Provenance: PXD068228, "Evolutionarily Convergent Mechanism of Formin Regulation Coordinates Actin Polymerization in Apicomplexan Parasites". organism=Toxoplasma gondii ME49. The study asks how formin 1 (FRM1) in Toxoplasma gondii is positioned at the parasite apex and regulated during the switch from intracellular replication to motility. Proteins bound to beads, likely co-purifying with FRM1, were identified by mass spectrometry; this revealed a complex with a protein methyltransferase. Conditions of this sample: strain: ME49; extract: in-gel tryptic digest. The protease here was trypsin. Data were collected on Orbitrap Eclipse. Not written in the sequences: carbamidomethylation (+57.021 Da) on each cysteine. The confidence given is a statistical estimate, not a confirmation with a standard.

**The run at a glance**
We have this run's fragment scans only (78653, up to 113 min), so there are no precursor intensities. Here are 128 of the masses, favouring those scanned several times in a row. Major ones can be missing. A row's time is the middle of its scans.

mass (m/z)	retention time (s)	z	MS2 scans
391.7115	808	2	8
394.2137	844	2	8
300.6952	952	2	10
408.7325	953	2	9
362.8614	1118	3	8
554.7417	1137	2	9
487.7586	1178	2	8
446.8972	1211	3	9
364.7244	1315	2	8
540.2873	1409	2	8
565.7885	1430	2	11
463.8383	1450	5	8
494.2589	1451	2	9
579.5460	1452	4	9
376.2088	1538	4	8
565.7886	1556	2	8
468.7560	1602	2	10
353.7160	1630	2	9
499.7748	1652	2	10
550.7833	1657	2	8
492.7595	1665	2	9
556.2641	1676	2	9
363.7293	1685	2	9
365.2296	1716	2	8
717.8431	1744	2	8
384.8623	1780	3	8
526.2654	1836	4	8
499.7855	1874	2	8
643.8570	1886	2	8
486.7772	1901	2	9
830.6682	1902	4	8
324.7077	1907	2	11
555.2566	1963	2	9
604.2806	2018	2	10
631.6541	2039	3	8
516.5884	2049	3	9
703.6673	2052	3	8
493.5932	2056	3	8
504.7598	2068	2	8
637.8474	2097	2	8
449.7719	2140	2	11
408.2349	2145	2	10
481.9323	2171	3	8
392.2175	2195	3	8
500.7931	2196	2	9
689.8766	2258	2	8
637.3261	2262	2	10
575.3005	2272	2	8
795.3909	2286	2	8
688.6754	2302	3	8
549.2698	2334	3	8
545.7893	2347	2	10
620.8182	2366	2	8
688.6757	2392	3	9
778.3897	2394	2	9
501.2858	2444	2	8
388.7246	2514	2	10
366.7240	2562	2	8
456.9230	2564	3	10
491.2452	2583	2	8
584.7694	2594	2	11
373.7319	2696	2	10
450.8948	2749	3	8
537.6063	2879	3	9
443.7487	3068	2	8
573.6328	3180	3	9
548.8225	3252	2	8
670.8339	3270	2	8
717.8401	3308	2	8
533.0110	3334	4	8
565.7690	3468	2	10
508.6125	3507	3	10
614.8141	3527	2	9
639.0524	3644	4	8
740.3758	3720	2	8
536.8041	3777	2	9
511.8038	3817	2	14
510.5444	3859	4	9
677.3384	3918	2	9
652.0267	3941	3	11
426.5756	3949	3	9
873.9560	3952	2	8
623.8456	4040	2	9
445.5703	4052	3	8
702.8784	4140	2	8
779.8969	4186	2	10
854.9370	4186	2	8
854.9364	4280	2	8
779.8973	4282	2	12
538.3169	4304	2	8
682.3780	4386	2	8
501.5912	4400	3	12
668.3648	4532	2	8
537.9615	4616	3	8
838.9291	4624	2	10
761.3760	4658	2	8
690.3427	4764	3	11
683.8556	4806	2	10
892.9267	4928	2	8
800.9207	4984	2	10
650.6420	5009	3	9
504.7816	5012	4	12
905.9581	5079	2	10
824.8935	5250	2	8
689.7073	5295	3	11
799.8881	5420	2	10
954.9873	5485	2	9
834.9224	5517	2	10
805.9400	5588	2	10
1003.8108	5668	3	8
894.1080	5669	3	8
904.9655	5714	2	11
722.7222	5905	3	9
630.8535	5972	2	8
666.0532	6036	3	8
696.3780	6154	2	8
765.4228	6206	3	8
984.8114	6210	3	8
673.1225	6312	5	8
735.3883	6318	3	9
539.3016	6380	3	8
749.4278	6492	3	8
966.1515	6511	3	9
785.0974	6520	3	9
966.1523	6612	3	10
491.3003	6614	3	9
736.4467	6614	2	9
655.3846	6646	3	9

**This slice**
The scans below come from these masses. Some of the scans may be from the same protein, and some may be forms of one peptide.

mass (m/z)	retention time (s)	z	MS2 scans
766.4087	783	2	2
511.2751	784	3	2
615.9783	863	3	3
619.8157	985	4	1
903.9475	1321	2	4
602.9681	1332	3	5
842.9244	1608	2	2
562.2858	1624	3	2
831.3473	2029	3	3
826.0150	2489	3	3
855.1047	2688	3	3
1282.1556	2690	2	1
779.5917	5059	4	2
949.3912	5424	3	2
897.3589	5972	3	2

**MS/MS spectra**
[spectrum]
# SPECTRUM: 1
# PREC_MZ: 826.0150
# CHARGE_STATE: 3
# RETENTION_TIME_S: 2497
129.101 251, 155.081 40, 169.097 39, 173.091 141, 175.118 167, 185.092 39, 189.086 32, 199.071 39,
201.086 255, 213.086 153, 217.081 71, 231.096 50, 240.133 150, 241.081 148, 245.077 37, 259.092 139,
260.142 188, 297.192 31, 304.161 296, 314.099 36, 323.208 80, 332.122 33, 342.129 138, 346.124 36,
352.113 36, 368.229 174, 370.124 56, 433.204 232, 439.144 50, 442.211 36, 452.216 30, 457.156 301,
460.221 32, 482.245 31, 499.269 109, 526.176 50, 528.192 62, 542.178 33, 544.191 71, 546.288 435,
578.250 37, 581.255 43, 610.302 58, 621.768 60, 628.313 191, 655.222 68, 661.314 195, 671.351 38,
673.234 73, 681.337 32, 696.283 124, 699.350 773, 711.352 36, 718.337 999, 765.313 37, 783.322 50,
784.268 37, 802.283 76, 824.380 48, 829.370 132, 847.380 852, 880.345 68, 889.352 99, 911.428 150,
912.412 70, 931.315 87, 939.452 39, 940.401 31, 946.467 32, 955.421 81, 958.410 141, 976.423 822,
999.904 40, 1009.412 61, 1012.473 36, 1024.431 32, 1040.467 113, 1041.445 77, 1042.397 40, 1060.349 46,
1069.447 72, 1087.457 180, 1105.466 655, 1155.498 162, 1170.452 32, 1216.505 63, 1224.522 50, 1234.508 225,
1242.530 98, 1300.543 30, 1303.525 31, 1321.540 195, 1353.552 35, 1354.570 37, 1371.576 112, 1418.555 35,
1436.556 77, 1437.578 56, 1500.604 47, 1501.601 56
Ions assigned: 718.337 (y6) | 847.380 (y7) | 976.423 (y8) | 699.350 (b7) | 1105.466 (y9) | 546.288 (y4) | 457.156 (internal PDED) | 304.161 (y2) | 201.086 (b2) | 433.204 (y3) | 1234.508 (y10) | 661.314 (y5) | 1321.540 (y11) | 628.313 (b6) | 260.142 (internal MK) | 1087.457 (y9-18) | 368.229 (internal KPAA) | 175.118 (y1) | 1155.498 (b11) | 213.086 (internal PD) | 911.428 (b9) | 240.133 (internal PAA) | 241.081 (internal EE-18) | 173.091 (a2) | 958.410 (y8-18) | 259.092 (internal EE) | 342.129 (internal PDE) | 829.370 (y7-18) | 1040.467 (b10) | 1371.576 (b13) | 889.352 (y15(2+)) | 1242.530 (b12) | 1436.556 (y12) | 673.234 (internal PDEDSE) | 217.081 (internal SE) | 544.191 (internal PDEDS) | 880.345 (y15-18(2+)) | 1216.505 (y10-18) | 621.768 (b12(2+)) | 610.302 (b6-18) | 1501.601 (b14 iso1) | 231.096 (internal EE-28) | 1224.522 (b12-18) | 1500.604 (b14) | 581.255 (internal PAAPDE) | 999.904 (y18-18(2+)) | 185.092 (internal PD-28) | 169.097 (internal PA) | 199.071 (internal SE-18) | 671.351 (a7) | 245.077 (internal DE) | 578.250 (b11(2+)) | 1012.473 (a10) | 442.211 (b4-18) | 346.124 (internal SEE) | 1353.552 (b13-18) | 1418.555 (y12-18) | 460.221 (b4) | 189.086 (internal SE-28) | 681.337 (b7-18) | 1303.525 (y11-18) | 297.192 (internal KPA) | 452.216 (internal PAAPD)
First choice: AEMKPAAPDEDSEEEEGDLEER (99%)
From: Emp24/gp25L/p24 family protein (TGME49_310750, A0A125YIQ0)

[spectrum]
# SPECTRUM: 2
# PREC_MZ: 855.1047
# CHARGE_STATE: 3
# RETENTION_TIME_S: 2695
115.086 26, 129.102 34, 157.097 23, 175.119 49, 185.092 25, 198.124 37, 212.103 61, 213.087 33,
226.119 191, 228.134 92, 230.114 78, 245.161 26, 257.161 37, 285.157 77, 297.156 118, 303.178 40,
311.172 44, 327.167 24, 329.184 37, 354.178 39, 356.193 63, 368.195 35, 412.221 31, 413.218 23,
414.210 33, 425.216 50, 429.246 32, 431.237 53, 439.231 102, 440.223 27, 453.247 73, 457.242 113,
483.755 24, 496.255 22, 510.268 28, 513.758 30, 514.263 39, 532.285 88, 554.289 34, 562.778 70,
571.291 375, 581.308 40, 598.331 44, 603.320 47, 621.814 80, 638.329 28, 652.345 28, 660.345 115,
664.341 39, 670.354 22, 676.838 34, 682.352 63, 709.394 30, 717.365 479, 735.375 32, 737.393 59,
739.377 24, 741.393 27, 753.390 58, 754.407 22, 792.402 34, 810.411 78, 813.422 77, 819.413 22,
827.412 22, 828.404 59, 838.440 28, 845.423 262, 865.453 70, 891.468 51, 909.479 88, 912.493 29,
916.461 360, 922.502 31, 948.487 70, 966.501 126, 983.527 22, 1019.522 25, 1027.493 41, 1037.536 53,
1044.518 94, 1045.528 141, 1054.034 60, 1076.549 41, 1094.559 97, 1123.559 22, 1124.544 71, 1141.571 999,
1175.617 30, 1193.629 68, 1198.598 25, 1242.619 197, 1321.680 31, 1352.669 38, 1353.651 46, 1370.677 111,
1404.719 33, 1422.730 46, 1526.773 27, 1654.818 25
Ions assigned: 1141.571 (y11) | 717.365 (y7) | 571.291 (y11(2+)) | 916.461 (y9) | 845.423 (y8) | 1242.619 (y12) | 226.119 (internal PQ) | 1045.528 (y22-17(2+)) | 966.501 (b11) | 297.156 (internal PQA) | 660.345 (y6) | 457.242 (b5) | 1370.677 (y13) | 439.231 (b5-18) | 1094.559 (b13) | 1044.518 (y10) | 228.134 (b3) | 532.285 (y4) | 909.479 (b10) | 621.814 (y12(2+)) | 230.114 (internal QT) | 810.411 (b9) | 285.157 (internal GVQ) | 453.247 (internal PQAGV) | 1124.544 (y11-17) | 562.778 (y11-17(2+)) | 948.487 (b11-18) | 1193.629 (b14) | 356.193 (b4) | 682.352 (b7) | 212.103 (internal QT-18) | 1054.034 (y22(2+)) | 828.404 (y8-17) | 753.390 (b8) | 1037.536 (b12) | 431.237 (y3) | 891.468 (b10-18) | 425.216 (internal PQAQ) | 175.119 (y1) | 603.320 (y5) | 1422.730 (b16) | 1353.651 (y13-17) | 311.172 (internal VQT-18) | 1027.493 (y10-17) | 1076.549 (b13-18) | 303.178 (y2) | 354.178 (internal PQAG) | 664.341 (b7-18) | 1352.669 (y13-18) | 198.124 (internal PQ-28) | 329.184 (internal VQT) | 792.402 (b9-18) | 129.102 (internal GV-28) | 676.838 (y13-18(2+)) | 554.289 (b6) | 414.210 (y3-17) | 1404.719 (b16-18) | 735.375 (y14(2+)) | 429.246 (a5) | 1321.680 (b15) | 513.758 (y10-18(2+)) | 1175.617 (b14-18) | 510.268 (internal PQAGVG) | 1526.773 (y15) | 1019.522 (b12-18) | 1654.818 (y17) | 327.167 (internal QTP) | 157.097 (internal GV) | 827.412 (y8-18) | 1123.559 (y11-18)
First choice: AGVQTPQAGVGAGVQTPQAQGGATQQR (99%)
From: Emp24/gp25L/p24 family protein (TGME49_310750, A0A125YIQ0)

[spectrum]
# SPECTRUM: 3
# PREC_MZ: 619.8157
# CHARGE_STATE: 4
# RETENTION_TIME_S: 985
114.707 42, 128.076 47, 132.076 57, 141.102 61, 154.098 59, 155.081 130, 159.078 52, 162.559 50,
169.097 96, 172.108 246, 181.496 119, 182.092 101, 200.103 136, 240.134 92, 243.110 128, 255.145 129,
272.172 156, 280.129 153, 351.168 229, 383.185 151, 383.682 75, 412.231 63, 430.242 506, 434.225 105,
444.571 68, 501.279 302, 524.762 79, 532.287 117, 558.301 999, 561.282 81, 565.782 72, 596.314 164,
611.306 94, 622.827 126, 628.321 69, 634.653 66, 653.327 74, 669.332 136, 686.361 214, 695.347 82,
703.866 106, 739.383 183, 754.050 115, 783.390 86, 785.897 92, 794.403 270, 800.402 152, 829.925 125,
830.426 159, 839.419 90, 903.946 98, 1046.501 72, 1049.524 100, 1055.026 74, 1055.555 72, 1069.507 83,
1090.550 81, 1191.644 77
Ions assigned: 558.301 (y6) | 430.242 (y4) | 501.279 (y5) | 794.403 (b16-18(2+)) | 172.108 (a2) | 351.168 (b4-17) | 686.361 (y7) | 830.426 (b17-18(2+) iso1) | 272.172 (y2) | 280.129 (b3-17) | 800.402 (y8) | 669.332 (y7-17) | 200.103 (b2) | 255.145 (y2-17) | 243.110 (internal NQ) | 622.827 (b12-18(2+)) | 829.925 (b17-18(2+)) | 182.092 (b2-18) | 169.097 (internal AP) | 240.134 (internal APA) | 839.419 (y17-17(2+)) | 1069.507 (y12-17) | 1090.550 (y22(2+)) | 1055.026 (y21(2+)) | 412.231 (y4-18) | 141.102 (internal AP-28) | 159.078 (internal AS) | 128.076 (y2-17(2+))
First choice: QAPAASQQQRPVQTGGANQGAGTPR (90%)
From: Emp24/gp25L/p24 family protein (TGME49_310750, A0A125YIQ0)

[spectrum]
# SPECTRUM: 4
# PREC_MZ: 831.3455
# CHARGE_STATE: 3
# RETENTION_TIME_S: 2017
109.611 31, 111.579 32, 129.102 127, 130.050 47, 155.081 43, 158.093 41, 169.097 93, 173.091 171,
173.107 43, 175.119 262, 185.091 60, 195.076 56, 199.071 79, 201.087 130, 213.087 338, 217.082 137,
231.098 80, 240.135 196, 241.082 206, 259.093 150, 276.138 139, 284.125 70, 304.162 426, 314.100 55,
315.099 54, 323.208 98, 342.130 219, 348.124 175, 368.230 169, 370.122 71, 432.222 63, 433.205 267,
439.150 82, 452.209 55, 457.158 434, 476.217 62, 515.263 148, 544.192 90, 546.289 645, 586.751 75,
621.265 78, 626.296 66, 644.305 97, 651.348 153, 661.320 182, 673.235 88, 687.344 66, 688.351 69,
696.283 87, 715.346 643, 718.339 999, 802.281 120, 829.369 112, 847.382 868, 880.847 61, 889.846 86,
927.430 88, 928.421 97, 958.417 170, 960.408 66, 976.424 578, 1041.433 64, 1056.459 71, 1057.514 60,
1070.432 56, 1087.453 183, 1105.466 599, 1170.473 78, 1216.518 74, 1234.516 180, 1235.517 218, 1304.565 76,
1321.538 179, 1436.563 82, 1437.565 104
Compared with scan 1, the neutral mass is about 15.99 Da heavier. The peaks in common include that scan's y5, y6, y7, y8, y9, y10, y11 and y12. Shifted by that mass: scan 1's b4 to 476.217, b6 to 644.305, b7 to 715.346, b9 to 927.430, b10 to 1056.459.
Ions assigned: 718.339 (y6) | 847.382 (y7) | 546.289 (y4) | 715.346 (b7) | 1105.466 (y9) | 976.424 (y8) | 457.158 (internal PDED) | 304.162 (y2) | 213.087 (internal PD) | 433.205 (y3) | 175.119 (y1) | 342.130 (internal PDE) | 1235.517 (y10 iso1) | 241.082 (internal EE-18) | 240.135 (internal PAA) | 1087.453 (y9-18) | 661.320 (y5) | 1234.516 (y10) | 1321.538 (y11) | 348.124 (b3) | 173.091 (a2) | 958.417 (y8-18) | 368.230 (internal KPAA) | 651.348 (b7-64) | 259.093 (internal EE) | 276.138 (internal M[Oxidation]K) | 217.082 (internal SE) | 201.087 (b2) | 829.369 (y7-18) | 1437.565 (y12 iso1) | 644.305 (b6) | 169.097 (internal PA) | 544.192 (internal PDEDS) | 673.235 (internal PDEDSE) | 927.430 (b9) | 1436.563 (y12) | 231.098 (internal EE-28) | 199.071 (internal SE-18) | 1056.459 (b10) | 284.125 (b3-64) | 626.296 (b6-18) | 476.217 (b4) | 185.091 (internal PD-28) | 158.093 (y1-17)
First choice: AEM[Oxidation]KPAAPDEDSEEEEGDLEER (99%)
From: Emp24/gp25L/p24 family protein (TGME49_310750, A0A125YIQ0)

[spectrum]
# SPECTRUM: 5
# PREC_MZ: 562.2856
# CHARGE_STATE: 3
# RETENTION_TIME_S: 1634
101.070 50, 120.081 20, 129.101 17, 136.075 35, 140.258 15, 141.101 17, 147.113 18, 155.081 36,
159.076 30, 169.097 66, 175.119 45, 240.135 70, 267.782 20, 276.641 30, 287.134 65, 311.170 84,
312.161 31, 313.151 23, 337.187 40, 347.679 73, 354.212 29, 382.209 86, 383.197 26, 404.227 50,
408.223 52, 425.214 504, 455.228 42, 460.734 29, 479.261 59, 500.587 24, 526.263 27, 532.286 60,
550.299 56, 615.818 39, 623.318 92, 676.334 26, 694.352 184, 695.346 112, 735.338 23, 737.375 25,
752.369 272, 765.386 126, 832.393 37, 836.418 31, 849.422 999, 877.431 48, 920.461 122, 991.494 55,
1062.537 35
Ions assigned: 849.422 (y7) | 425.214 (y7(2+)) | 752.369 (y6) | 694.352 (b8) | 765.386 (b9) | 920.461 (y8) | 695.346 (y5) | 623.318 (b7) | 382.209 (internal PAAAA) | 311.170 (internal APAA) | 240.135 (internal APA) | 169.097 (internal PA) | 287.134 (b3) | 532.286 (y4) | 479.261 (internal PAPAAA) | 991.494 (y9) | 408.223 (internal PAPAA) | 101.070 (immonium Q) | 404.227 (y3) | 175.119 (y1) | 455.228 (b5) | 337.187 (internal PAPA) | 615.818 (y12(2+)) | 832.393 (y7-17) | 155.081 (internal PG) | 136.075 (immonium Y) | 1062.537 (y10) | 836.418 (b10) | 159.076 (b2) | 460.734 (y8(2+)) | 676.334 (b8-18) | 735.338 (y6-17) | 141.101 (internal PA-28)
First choice: TGQPAPAAAAPGYQTQR (99%)
From: Emp24/gp25L/p24 family protein (TGME49_310750, A0A125YIQ0)

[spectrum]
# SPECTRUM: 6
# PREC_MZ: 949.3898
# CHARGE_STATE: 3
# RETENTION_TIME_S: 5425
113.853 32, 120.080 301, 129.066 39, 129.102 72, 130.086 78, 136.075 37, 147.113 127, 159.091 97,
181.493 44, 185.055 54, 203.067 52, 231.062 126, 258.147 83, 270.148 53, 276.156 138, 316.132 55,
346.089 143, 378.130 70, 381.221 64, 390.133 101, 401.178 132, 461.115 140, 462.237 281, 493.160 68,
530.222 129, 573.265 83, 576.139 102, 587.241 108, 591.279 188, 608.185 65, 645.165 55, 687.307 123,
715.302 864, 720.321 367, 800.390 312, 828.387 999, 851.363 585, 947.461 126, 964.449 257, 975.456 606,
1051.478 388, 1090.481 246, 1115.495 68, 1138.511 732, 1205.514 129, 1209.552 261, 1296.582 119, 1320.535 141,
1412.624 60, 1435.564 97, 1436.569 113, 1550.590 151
Ions assigned: 828.387 (b7) | 715.302 (b6) | 1138.511 (y9) | 975.456 (b8) | 851.363 (y6) | 1051.478 (y8) | 720.321 (y5) | 800.390 (a7) | 120.080 (immonium F) | 462.237 (y3) | 1209.552 (y10) | 964.449 (y7) | 1090.481 (b9) | 591.279 (y4) | 1550.590 (b13) | 346.089 (internal DDD) | 1320.535 (b11) | 461.115 (internal DDDD) | 276.156 (y2) | 401.178 (b3) | 1205.514 (b10) | 530.222 (b4) | 147.113 (y1) | 947.461 (a8) | 231.062 (internal DD) | 687.307 (a6) | 1296.582 (y11) | 1436.569 (b12 iso1) | 587.241 (b5) | 390.133 (internal MEE) | 1435.564 (b12) | 159.091 (immonium W) | 258.147 (y2-18) | 573.265 (y4-18) | 130.086 (y1-17) | 129.102 (y1-18) | 378.130 (internal FDD) | 493.160 (internal FDDD) | 316.132 (internal EW) | 185.055 (internal DS-18) | 203.067 (internal DS)
First choice: REDEGQLFDDDDDSASSLMEEWEK (99%)
From: Emp24/gp25L/p24 family protein (TGME49_310750, A0A125YIQ0)

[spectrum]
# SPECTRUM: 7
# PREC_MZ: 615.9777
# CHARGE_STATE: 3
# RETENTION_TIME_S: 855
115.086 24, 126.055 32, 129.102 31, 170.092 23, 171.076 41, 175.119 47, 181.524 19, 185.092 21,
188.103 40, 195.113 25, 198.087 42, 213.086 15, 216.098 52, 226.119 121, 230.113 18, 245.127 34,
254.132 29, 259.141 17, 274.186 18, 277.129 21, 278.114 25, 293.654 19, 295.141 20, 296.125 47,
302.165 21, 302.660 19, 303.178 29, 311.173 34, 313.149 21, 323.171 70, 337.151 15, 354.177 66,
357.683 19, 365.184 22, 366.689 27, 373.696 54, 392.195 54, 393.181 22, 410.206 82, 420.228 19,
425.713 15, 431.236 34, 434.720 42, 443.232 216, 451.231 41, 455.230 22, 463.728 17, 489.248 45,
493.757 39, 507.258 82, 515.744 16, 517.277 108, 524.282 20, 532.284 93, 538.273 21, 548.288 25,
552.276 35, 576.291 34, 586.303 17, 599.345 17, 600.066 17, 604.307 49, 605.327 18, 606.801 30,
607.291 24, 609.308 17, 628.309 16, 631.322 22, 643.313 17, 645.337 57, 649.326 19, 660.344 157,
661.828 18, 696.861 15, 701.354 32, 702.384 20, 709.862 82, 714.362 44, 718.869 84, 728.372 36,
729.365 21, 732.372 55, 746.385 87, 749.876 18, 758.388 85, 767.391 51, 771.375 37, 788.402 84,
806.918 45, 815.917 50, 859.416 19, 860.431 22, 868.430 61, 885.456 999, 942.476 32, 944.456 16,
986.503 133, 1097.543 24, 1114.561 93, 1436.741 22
Ions assigned: 885.456 (y7) | 443.232 (y7(2+)) | 660.344 (y5) | 986.503 (y8) | 226.119 (internal PQ) | 517.277 (internal PPPPQ) | 532.284 (y4) | 1114.561 (y9) | 758.388 (y13-18(2+)) | 718.869 (y12(2+)) | 788.402 (y6) | 507.258 (b5) | 410.206 (b4) | 709.862 (y12-18(2+)) | 323.171 (internal PPQ) | 354.177 (internal PQQ) | 868.430 (y7-17) | 645.337 (internal PPPPQQ) | 732.372 (b7) | 392.195 (b4-18) | 216.098 (b2) | 767.391 (y13(2+)) | 815.917 (y14(2+)) | 604.307 (b6) | 175.119 (y1) | 296.125 (b3-17) | 489.248 (b5-18) | 806.918 (y14-18(2+)) | 714.362 (b7-18) | 198.087 (b2-18) | 434.720 (y7-17(2+)) | 451.231 (internal PPQQ) | 188.103 (a2) | 493.757 (y8(2+)) | 771.375 (y6-17) | 552.276 (internal PPQQT) | 431.236 (y3) | 303.178 (y2) | 548.288 (internal PPPQQ) | 195.113 (internal PP) | 1097.543 (y9-17) | 1436.741 (y12) | 393.181 (b4-17) | 860.431 (b8) | 185.092 (internal SP) | 313.149 (b3) | 295.141 (b3-18) | 420.228 (internal PPPQ) | 661.828 (y11-17(2+)) | 230.113 (internal QT) | 643.313 (y5-17) | 586.303 (b6-18) | 944.456 (b9-17)
First choice: QSPPPPQQTPQQTQQR (99%)
From: Emp24/gp25L/p24 family protein (TGME49_310750, A0A125YIQ0)

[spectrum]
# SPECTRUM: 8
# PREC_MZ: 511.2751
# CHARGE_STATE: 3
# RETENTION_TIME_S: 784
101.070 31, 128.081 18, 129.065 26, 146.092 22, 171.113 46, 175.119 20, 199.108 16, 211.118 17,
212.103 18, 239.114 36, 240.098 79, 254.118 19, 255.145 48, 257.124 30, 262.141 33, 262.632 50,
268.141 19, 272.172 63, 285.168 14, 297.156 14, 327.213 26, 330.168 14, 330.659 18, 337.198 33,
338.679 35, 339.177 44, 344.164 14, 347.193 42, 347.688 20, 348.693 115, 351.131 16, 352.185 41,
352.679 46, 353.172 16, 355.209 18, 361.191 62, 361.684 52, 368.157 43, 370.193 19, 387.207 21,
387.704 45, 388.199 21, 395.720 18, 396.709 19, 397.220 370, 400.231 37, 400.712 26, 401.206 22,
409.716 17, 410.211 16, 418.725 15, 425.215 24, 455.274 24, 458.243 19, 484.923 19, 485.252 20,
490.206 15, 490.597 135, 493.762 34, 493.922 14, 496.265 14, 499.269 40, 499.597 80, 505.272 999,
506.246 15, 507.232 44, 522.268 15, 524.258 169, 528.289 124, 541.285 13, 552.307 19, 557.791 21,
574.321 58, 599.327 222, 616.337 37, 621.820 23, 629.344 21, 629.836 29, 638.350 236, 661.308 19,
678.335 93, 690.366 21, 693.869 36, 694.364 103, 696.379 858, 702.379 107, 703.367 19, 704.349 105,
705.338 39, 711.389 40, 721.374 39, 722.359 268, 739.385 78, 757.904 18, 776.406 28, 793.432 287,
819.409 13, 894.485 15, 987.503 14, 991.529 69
Ions assigned: 505.272 (prec-18(3+)) | 696.379 (y6) | 397.220 (y7(2+)) | 793.432 (y7) | 722.359 (b6-17) | 638.350 (y11(2+)) | 599.327 (y5) | 524.258 (b4-17) | 528.289 (y4) | 348.693 (y6(2+)) | 702.379 (y12(2+)) | 240.098 (b2-17) | 739.385 (b6) | 991.529 (y9) | 272.172 (y2) | 361.191 (b6-18(2+)) | 574.321 (y10(2+)) | 361.684 (b6-17(2+)) | 262.632 (b4-17(2+)) | 255.145 (y2-17) | 171.113 (internal PT-28) | 368.157 (b3-17) | 711.389 (a6) | 721.374 (b6-18) | 400.231 (y3) | 693.869 (y12-17(2+)) | 239.114 (b2-18) | 493.762 (b9-18(2+)) | 337.198 (internal RPT-18) | 262.141 (b4-18(2+)) | 101.070 (a1) | 257.124 (b2) | 629.836 (y11-17(2+)) | 776.406 (y7-17) | 425.215 (internal PAQQ) | 621.820 (b11-18(2+)) | 557.791 (b10-18(2+)) | 629.344 (y11-18(2+)) | 175.119 (y1) | 370.193 (b6(2+)) | 458.243 (b8-18(2+)) | 355.209 (internal RPT) | 409.716 (b7-18(2+)) | 199.108 (internal PT) | 410.211 (b7-17(2+)) | 522.268 (internal PPAQQ) | 894.485 (y8) | 418.725 (b7(2+)) | 285.168 (internal QR) | 496.265 (y9(2+)) | 987.503 (b9-17) | 297.156 (internal PAQ) | 541.285 (b4) | 819.409 (b7-17)
First choice: QQQRPTPPAQQPR (99%)
From: Emp24/gp25L/p24 family protein (TGME49_310750, A0A125YIQ0)

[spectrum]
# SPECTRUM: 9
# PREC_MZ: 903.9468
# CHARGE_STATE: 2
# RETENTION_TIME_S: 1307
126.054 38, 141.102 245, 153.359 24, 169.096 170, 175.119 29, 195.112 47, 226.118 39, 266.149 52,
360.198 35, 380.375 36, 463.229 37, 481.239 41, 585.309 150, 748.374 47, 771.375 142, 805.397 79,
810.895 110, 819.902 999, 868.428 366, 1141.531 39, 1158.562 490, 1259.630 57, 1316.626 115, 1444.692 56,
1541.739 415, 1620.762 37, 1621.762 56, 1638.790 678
Ions assigned: 819.902 (y16(2+)) | 1638.790 (y16) | 1158.562 (y11) | 1541.739 (y15) | 868.428 (y17(2+)) | 141.102 (a2) | 169.096 (b2) | 585.309 (y6) | 771.375 (y15(2+)) | 1316.626 (y13) | 810.895 (y16-18(2+)) | 805.397 (y8) | 1621.762 (y16-17) | 1444.692 (y14) | 266.149 (b3) | 748.374 (y7) | 195.112 (internal PP) | 481.239 (internal PPQGT) | 226.118 (internal PQ) | 1141.531 (y11-17) | 360.198 (y4) | 175.119 (y1)
First choice: APPPQGTPQQGYPQGGAR (99%)
From: Emp24/gp25L/p24 family protein (TGME49_310750, A0A125YIQ0)

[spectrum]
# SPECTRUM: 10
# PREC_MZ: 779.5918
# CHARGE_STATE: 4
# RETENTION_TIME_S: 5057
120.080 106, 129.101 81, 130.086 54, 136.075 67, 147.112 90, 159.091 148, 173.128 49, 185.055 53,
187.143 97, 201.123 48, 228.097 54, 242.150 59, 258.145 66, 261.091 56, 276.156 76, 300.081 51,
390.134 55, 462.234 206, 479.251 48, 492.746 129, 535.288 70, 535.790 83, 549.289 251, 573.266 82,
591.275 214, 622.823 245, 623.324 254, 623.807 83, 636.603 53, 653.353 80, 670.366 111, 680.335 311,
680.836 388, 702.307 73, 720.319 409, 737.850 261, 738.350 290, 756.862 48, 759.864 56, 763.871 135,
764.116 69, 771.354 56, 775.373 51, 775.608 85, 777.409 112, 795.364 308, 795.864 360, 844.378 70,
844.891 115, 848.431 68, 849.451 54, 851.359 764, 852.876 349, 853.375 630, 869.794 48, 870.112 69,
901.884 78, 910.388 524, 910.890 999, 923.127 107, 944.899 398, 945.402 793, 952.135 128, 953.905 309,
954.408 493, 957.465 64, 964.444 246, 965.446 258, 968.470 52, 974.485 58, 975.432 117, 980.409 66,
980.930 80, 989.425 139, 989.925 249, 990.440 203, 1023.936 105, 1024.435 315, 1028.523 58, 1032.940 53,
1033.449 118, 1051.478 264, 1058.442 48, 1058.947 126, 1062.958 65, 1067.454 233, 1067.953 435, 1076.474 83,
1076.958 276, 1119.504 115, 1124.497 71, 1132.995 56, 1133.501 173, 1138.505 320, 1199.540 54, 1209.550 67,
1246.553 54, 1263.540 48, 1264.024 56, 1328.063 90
Relative to scan 6, this peptide measures about 269.19 Da heavier. Shared peaks include scan 6's y3, y4, y5, y6, y7, y8, y9 and y10. Shifted by that mass: that scan's b3 to 670.366 (b5 here).
Ions assigned: 910.890 (b15(2+) iso1) | 945.402 (b16-18(2+) iso1) | 851.359 (y6) | 853.375 (b14(2+) iso1) | 910.388 (b15(2+)) | 954.408 (b16(2+) iso1) | 1067.953 (b19-17(2+)) | 720.319 (y5) | 944.899 (b16-18(2+)) | 680.836 (b11(2+) iso1) | 795.864 (b13(2+) iso1) | 852.876 (b14(2+)) | 1138.505 (y9) | 1024.435 (b18-17(2+)) | 680.335 (b11(2+)) | 953.905 (b16(2+)) | 795.364 (b13(2+)) | 738.350 (b12(2+) iso1) | 1051.478 (y8) | 737.850 (b12(2+)) | 965.446 (y7 iso1) | 623.324 (b10(2+) iso1) | 549.289 (b9(2+)) | 989.925 (b17(2+) iso1) | 964.444 (y7) | 622.823 (b10(2+)) | 1067.454 (b19-18(2+)) | 591.275 (y4) | 462.234 (y3) | 159.091 (immonium W) | 989.425 (b17(2+)) | 492.746 (b8(2+)) | 1033.449 (b18(2+) iso1) | 670.366 (b5) | 120.080 (immonium F) | 1023.936 (b18-18(2+)) | 147.112 (y1) | 573.266 (y4-18) | 129.101 (y1-18) | 901.884 (b15-17(2+)) | 276.156 (y2) | 702.307 (y5-18) | 1209.550 (y10) | 258.145 (y2-18) | 242.150 (internal QL) | 261.091 (internal ME) | 1132.995 (b20(2+)) | 390.134 (internal MEE) | 130.086 (y1-17) | 1032.940 (b18(2+)) | 173.128 (internal SL-28) | 201.123 (internal SL)
First choice: IRREDEGQLFDDDDDSASSLMEEWEK (99%)
From: Emp24/gp25L/p24 family protein (TGME49_310750, A0A125YIQ0)

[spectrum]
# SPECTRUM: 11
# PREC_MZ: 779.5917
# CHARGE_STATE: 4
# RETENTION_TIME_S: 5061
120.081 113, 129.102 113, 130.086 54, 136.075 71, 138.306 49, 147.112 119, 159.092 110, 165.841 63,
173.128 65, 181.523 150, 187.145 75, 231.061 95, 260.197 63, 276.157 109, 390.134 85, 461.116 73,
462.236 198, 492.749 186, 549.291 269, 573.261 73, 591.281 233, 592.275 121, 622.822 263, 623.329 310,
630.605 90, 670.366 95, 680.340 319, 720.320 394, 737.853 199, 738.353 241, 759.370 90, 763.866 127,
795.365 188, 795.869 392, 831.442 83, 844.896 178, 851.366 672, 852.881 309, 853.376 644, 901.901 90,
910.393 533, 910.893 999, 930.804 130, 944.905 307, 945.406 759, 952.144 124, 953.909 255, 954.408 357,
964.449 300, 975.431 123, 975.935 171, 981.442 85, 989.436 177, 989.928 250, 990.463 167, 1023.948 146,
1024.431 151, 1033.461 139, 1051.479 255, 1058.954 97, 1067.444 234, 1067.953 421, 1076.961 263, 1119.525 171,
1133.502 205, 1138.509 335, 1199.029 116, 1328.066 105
Same precursor as scan 10 and at about the same time. Recurring here: scan 10's y2, y3, y4, y5, y6, y7, y8 and y9.
Ions assigned: 910.893 (b15(2+) iso1) | 945.406 (b16-17(2+)) | 851.366 (y6) | 910.393 (b15(2+)) | 1067.953 (b19-17(2+)) | 720.320 (y5) | 954.408 (b16(2+) iso1) | 1138.509 (y9) | 680.340 (b11(2+)) | 623.329 (b10(2+) iso1) | 852.881 (b14(2+)) | 944.905 (b16-18(2+)) | 964.449 (y7) | 549.291 (b9(2+)) | 622.822 (b10(2+)) | 953.909 (b16(2+)) | 1051.479 (y8) | 738.353 (b12(2+) iso1) | 591.281 (y4) | 737.853 (b12(2+)) | 462.236 (y3) | 795.365 (b13(2+)) | 492.749 (b8(2+)) | 989.436 (b17(2+)) | 1024.431 (b18-17(2+)) | 1023.948 (b18-18(2+)) | 1033.461 (y8-18) | 147.112 (y1) | 129.102 (y1-18) | 120.081 (immonium F) | 159.092 (immonium W) | 276.157 (y2) | 670.366 (b5) | 231.061 (internal DD) | 390.134 (internal MEE) | 461.116 (internal DDDD) | 130.086 (y1-17)
First choice: IRREDEGQLFDDDDDSASSLMEEWEK (99%)
From: Emp24/gp25L/p24 family protein (TGME49_310750, A0A125YIQ0)

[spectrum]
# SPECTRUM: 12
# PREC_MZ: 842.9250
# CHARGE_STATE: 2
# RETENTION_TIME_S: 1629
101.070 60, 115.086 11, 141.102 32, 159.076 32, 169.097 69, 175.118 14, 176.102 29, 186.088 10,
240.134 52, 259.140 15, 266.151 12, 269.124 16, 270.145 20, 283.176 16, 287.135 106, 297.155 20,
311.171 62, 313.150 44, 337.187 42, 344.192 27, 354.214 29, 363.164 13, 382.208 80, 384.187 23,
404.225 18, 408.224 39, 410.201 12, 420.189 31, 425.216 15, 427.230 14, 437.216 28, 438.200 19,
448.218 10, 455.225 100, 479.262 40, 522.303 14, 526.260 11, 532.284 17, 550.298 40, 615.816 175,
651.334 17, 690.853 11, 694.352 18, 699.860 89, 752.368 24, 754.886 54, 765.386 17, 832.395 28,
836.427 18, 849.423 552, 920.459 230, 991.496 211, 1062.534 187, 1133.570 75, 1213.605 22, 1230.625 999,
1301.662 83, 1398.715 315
Same neutral mass as scan 5, in a different charge state and at about the same time. The peaks in common include that scan's y3, y4, y6, y7, y8, y9, y10 and y12(2+).
Ions assigned: 1230.625 (y12) | 849.423 (y7) | 1398.715 (y14) | 920.459 (y8) | 991.496 (y9) | 1062.534 (y10) | 615.816 (y12(2+)) | 287.135 (b3) | 455.225 (b5) | 699.860 (y14(2+)) | 1301.662 (y13) | 382.208 (internal PAAAA) | 1133.570 (y11) | 169.097 (internal PA) | 311.171 (internal APAA) | 101.070 (immonium Q) | 754.886 (y15-18(2+)) | 240.134 (internal APA) | 337.187 (internal PAPA) | 479.262 (internal PAPAAA) | 408.224 (internal PAPAA) | 141.102 (internal PA-28) | 159.076 (b2) | 832.395 (y7-17) | 437.216 (b5-18) | 752.368 (y6) | 384.187 (b4) | 1213.605 (y12-17) | 297.155 (internal QPA) | 438.200 (b5-17) | 836.427 (b10) | 694.352 (b8) | 404.225 (y3) | 651.334 (y13(2+)) | 765.386 (b9) | 532.284 (y4) | 269.124 (b3-18) | 259.140 (a3) | 175.118 (y1) | 427.230 (a5) | 266.151 (internal PAP) | 690.853 (y14-18(2+)) | 186.088 (internal GQ)
First choice: TGQPAPAAAAPGYQTQR (99%)
From: Emp24/gp25L/p24 family protein (TGME49_310750, A0A125YIQ0)

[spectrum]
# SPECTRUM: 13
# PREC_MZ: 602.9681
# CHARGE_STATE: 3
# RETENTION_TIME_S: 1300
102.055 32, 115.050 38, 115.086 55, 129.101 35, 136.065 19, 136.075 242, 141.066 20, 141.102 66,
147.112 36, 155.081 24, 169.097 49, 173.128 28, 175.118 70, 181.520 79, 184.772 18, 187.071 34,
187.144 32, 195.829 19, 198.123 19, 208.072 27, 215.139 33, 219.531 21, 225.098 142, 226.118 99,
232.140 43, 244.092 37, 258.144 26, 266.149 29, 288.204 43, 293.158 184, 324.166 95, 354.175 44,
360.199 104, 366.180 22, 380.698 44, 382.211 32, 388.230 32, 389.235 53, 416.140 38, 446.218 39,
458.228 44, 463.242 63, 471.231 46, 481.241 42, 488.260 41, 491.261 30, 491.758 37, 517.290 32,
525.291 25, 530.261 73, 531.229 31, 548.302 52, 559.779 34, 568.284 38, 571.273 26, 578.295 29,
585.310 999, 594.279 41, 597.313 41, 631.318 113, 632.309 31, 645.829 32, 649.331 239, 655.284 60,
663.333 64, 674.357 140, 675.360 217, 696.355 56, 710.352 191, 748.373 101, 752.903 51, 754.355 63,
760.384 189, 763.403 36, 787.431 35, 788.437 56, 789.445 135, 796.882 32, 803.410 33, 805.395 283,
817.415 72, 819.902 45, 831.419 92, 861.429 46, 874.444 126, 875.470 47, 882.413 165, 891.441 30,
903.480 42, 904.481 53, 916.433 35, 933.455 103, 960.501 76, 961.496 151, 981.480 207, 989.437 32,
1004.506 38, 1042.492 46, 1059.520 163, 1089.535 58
The same neutral mass as scan 9, at another charge and at about the same time. The peaks in common include that scan's b2, b3, y1, y4, y6, y7, y8 and y16(2+).
Ions assigned: 585.310 (y6) | 805.395 (y8) | 136.075 (immonium Y) | 649.331 (b7) | 293.158 (y6(2+)) | 1059.520 (b11) | 874.444 (b9) | 631.318 (b7-18) | 360.199 (y4) | 933.455 (y9) | 748.373 (y7) | 226.118 (internal PQ) | 175.118 (y1) | 141.102 (a2) | 169.097 (b2) | 1042.492 (b11-17) | 471.231 (y5-17) | 819.902 (y16(2+)) | 354.175 (internal PQQ) | 481.241 (internal PPQGT) | 488.260 (y5) | 568.284 (y6-17) | 916.433 (y9-17) | 632.309 (b7-17) | 491.261 (b5) | 578.295 (internal PPPQGT) | 266.149 (b3) | 571.273 (y11-17(2+)) | 366.180 (y7-17(2+)) | 198.123 (internal PQ-28)
First choice: APPPQGTPQQGYPQGGAR (99%)
From: Emp24/gp25L/p24 family protein (TGME49_310750, A0A125YIQ0)
Further peaks fit a co-eluting peptide: GGEGDLASQGVGR/2 at m/z 601.79, with 115.050 (b2) | 232.140 (y2) | 244.092 (b3) | 388.230 (y4) | 416.140 (b5) | 674.357 (y7)

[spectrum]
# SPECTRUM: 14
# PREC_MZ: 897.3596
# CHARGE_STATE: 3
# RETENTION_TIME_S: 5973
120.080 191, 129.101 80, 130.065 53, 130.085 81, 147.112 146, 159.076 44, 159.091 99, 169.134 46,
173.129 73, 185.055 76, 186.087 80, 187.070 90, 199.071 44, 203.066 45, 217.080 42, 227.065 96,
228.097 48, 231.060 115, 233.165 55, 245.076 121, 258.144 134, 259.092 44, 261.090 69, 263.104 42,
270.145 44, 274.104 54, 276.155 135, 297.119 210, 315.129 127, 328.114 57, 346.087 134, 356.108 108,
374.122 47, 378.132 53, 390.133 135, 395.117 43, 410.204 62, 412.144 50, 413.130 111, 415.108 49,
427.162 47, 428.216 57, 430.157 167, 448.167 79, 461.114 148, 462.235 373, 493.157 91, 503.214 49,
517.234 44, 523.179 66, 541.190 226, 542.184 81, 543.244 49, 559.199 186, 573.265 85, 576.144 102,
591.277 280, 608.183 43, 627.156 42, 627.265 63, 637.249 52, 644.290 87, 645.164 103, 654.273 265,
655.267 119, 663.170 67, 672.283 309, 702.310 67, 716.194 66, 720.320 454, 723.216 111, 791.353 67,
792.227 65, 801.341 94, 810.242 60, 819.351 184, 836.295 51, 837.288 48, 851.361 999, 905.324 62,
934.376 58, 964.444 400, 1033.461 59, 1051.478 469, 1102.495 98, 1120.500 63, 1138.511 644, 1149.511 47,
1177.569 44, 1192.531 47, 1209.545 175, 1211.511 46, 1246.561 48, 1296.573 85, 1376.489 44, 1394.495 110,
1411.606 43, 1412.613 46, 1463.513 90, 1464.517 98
Compared with scan 6, this peptide measures about 156.09 Da lighter. Recurring here: that scan's y4, y5, y6, y7, y8, y9, y10 and y11. Moved by the same mass: scan 6's b4 to 374.122 (b3 here), b6 to 559.199 (b5 here), b7 to 672.283 (b6 here), b8 to 819.351 (b7 here), b9 to 934.376 (b8 here).
Ions assigned: 851.361 (y6) | 1138.511 (y9) | 1051.478 (y8) | 720.320 (y5) | 964.444 (y7) | 462.235 (y3) | 672.283 (b6) | 591.277 (y4) | 654.273 (b6-18) | 541.190 (b5-18) | 297.119 (internal EGQ-18) | 120.080 (immonium F) | 559.199 (b5) | 819.351 (b7) | 1209.545 (y10) | 430.157 (internal DEGQ) | 461.114 (internal DDDD) | 147.112 (y1) | 390.133 (internal MEE) | 276.155 (y2) | 346.087 (internal DDD) | 258.144 (y2-18) | 315.129 (internal EGQ) | 245.076 (b2) | 231.060 (internal DD) | 413.130 (b4-18) | 1394.495 (b12) | 356.108 (b3-18) | 159.091 (immonium W) | 1464.517 (b13-18 iso1) | 227.065 (b2-18) | 801.341 (b7-18) | 493.157 (internal FDDD) | 1463.513 (b13-18) | 187.070 (internal EG) | 644.290 (a6) | 1296.573 (y11) | 573.265 (y4-18) | 130.085 (y1-17) | 186.087 (internal GQ) | 129.101 (y1-18) | 185.055 (internal DS-18) | 261.090 (internal ME) | 702.310 (y5-18) | 791.353 (a7) | 1120.500 (y9-18) | 1033.461 (y8-18) | 934.376 (b8) | 428.216 (internal EGQL) | 274.104 (internal DSA) | 378.132 (internal FDD) | 503.214 (internal LMEE) | 374.122 (b3) | 1192.531 (y10-17) | 1412.613 (y12 iso1) | 203.066 (internal DS) | 159.076 (internal SA) | 259.092 (internal EE) | 517.234 (y8-18(2+)) | 1376.489 (b12-18) | 1411.606 (y12) | 263.104 (internal FD) | 217.080 (a2)
First choice: EDEGQLFDDDDDSASSLMEEWEK (99%)
From: Emp24/gp25L/p24 family protein (TGME49_310750, A0A125YIQ0)

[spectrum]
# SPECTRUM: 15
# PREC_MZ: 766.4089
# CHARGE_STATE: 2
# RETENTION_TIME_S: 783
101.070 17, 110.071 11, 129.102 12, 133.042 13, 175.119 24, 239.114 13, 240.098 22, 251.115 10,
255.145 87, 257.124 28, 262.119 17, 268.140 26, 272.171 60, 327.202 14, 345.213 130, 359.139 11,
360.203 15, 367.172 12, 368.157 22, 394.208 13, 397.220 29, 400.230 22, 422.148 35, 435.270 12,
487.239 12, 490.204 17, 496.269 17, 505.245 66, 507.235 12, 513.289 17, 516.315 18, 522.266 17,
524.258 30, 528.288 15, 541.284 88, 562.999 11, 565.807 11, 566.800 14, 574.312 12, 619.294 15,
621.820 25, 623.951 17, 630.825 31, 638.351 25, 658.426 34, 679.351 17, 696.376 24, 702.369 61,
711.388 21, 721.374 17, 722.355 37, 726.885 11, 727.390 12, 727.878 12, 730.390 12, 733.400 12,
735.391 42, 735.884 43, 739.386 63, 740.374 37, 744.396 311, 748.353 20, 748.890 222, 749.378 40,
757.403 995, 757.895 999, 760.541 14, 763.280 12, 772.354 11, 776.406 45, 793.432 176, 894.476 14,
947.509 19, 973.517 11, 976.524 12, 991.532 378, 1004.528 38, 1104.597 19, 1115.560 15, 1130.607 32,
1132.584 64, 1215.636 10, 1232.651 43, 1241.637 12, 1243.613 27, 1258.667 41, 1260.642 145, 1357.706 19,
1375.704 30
The same neutral mass as scan 8, in a different charge state and at about the same time. Shared peaks include that scan's y4, y6, y7, y7(2+), y8, y9, y9(2+) and y11(2+).
Ions assigned: 757.895 (prec-17(2+)) | 757.403 (prec-18(2+)) | 991.532 (y9) | 793.432 (y7) | 1260.642 (b11) | 541.284 (b4) | 255.145 (y2-17) | 1132.584 (b10) | 739.386 (b6) | 272.171 (y2) | 776.406 (y7-17) | 1232.651 (a11) | 1258.667 (y11-17) | 1004.528 (b9) | 722.355 (b6-17) | 1130.607 (y10-17) | 630.825 (b11(2+)) | 524.258 (b4-17) | 397.220 (y7(2+)) | 257.124 (b2) | 1243.613 (b11-17) | 621.820 (b11-18(2+)) | 638.351 (y11(2+)) | 696.376 (y6) | 175.119 (y1) | 240.098 (b2-17) | 368.157 (b3-17) | 400.230 (y3) | 711.388 (a6) | 1357.706 (b12) | 1104.597 (a10) | 496.269 (y9(2+)) | 101.070 (a1) | 679.351 (b12(2+)) | 513.289 (a4) | 721.374 (b6-18) | 522.266 (internal PPAQQ) | 1115.560 (b10-17) | 528.288 (y4) | 566.800 (b10(2+)) | 894.476 (y8) | 394.208 (internal PPAQ) | 239.114 (b2-18) | 367.172 (b3-18) | 565.807 (y10-17(2+)) | 973.517 (y9-18)
First choice: QQQRPTPPAQQPR (99%)
From: Emp24/gp25L/p24 family protein (TGME49_310750, A0A125YIQ0)

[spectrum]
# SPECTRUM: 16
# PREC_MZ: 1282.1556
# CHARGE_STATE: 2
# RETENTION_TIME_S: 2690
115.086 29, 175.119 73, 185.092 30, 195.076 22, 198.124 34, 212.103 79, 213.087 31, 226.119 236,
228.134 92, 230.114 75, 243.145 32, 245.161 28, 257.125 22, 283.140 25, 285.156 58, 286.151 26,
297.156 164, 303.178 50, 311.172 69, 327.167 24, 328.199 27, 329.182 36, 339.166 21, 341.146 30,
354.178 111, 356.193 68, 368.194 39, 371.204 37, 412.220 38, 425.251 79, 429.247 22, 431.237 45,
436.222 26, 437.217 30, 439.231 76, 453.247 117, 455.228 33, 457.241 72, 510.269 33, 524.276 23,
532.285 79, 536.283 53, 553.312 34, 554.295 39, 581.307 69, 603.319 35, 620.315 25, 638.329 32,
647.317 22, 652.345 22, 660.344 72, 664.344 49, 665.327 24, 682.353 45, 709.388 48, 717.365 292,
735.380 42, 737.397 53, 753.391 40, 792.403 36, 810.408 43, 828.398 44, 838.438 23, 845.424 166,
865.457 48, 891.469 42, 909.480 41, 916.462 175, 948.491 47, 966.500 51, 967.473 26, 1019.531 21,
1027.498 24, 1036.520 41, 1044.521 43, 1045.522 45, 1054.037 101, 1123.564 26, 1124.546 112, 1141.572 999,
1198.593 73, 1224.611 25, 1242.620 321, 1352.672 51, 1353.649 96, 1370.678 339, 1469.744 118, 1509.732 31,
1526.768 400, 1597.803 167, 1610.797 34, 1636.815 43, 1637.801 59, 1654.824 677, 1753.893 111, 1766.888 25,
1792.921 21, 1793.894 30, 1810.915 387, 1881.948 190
Same neutral mass as scan 2, in a different charge state and at about the same time. Recurring here: scan 2's y10, y11, y12, y13, y14(2+), y15, y17 and y22(2+).
Ions assigned: 1141.572 (y11) | 1654.824 (y17) | 1526.768 (y15) | 1810.915 (y19) | 1370.678 (y13) | 1242.620 (y12) | 717.365 (y7) | 226.119 (internal PQ) | 1881.948 (y20) | 916.462 (y9) | 1597.803 (y16) | 845.424 (y8) | 297.156 (internal PQA) | 1469.744 (y14) | 453.247 (internal PQAGV) | 1124.546 (y11-17) | 354.178 (internal PQAG) | 1753.893 (y18) | 1054.037 (y22(2+)) | 1353.649 (y13-17) | 228.134 (b3) | 532.285 (y4) | 212.103 (internal QT-18) | 439.231 (b5-18) | 230.114 (internal QT) | 175.119 (y1) | 457.241 (b5) | 660.344 (y6) | 311.172 (internal VQT-18) | 356.193 (b4) | 1637.801 (y17-17) | 285.156 (internal GVQ) | 536.283 (b6-18) | 1352.672 (y13-18) | 966.500 (b11) | 303.178 (y2) | 664.344 (b7-18) | 948.491 (b11-18) | 431.237 (y3) | 682.353 (b7) | 1045.522 (y22-17(2+)) | 828.398 (y8-17) | 810.408 (b9) | 1636.815 (y17-18) | 1044.521 (y10) | 891.469 (b10-18) | 735.380 (y14(2+)) | 909.480 (b10) | 753.391 (b8) | 554.295 (b6) | 329.182 (internal VQT) | 792.403 (b9-18) | 603.319 (y5) | 198.124 (internal PQ-28) | 510.269 (internal PQAGVG) | 455.228 (internal QTPQ) | 1509.732 (y15-17) | 1793.894 (y19-17) | 328.199 (a4) | 1123.564 (y11-18) | 286.151 (y2-17) | 1224.611 (y12-18) | 1027.498 (y10-17) | 327.167 (internal QTP) | 665.327 (b7-17) | 429.247 (a5) | 257.125 (internal QQ) | 339.166 (b4-17) | 1792.921 (y19-18) | 1019.531 (b12-18)
First choice: AGVQTPQAGVGAGVQTPQAQGGATQQR (99%)
From: Emp24/gp25L/p24 family protein (TGME49_310750, A0A125YIQ0)

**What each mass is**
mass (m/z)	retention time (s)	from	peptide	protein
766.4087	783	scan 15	QQQRPTPPAQQPR	Emp24/gp25L/p24 family protein (A0A125YIQ0)
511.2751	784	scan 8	QQQRPTPPAQQPR	Emp24/gp25L/p24 family protein (A0A125YIQ0)
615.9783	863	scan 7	QSPPPPQQTPQQTQQR	Emp24/gp25L/p24 family protein (A0A125YIQ0)
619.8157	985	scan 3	QAPAASQQQRPVQTGGANQGAGTPR	Emp24/gp25L/p24 family protein (A0A125YIQ0)
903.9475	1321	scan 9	APPPQGTPQQGYPQGGAR	Emp24/gp25L/p24 family protein (A0A125YIQ0)
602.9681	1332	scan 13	APPPQGTPQQGYPQGGAR	Emp24/gp25L/p24 family protein (A0A125YIQ0)
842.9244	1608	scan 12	TGQPAPAAAAPGYQTQR	Emp24/gp25L/p24 family protein (A0A125YIQ0)
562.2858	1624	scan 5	TGQPAPAAAAPGYQTQR	Emp24/gp25L/p24 family protein (A0A125YIQ0)
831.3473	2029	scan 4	AEM[Oxidation]KPAAPDEDSEEEEGDLEER	Emp24/gp25L/p24 family protein (A0A125YIQ0)
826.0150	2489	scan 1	AEMKPAAPDEDSEEEEGDLEER	Emp24/gp25L/p24 family protein (A0A125YIQ0)
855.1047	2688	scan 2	AGVQTPQAGVGAGVQTPQAQGGATQQR	Emp24/gp25L/p24 family protein (A0A125YIQ0)
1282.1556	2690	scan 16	AGVQTPQAGVGAGVQTPQAQGGATQQR	Emp24/gp25L/p24 family protein (A0A125YIQ0)
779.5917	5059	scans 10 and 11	IRREDEGQLFDDDDDSASSLMEEWEK	Emp24/gp25L/p24 family protein (A0A125YIQ0)
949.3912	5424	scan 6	REDEGQLFDDDDDSASSLMEEWEK	Emp24/gp25L/p24 family protein (A0A125YIQ0)
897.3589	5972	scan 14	EDEGQLFDDDDDSASSLMEEWEK	Emp24/gp25L/p24 family protein (A0A125YIQ0)

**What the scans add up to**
- Scans 1, 2, 3, 4, 5, 6, 7, 8, 9, 10, 11, 12, 13, 14, 15 and 16: 10 peptides of Emp24/gp25L/p24 family protein (TGME49_310750, A0A125YIQ0). These scans cover residues 189-206, 215-231, 256-284, 303-354 and 365-412 of its 601 residues.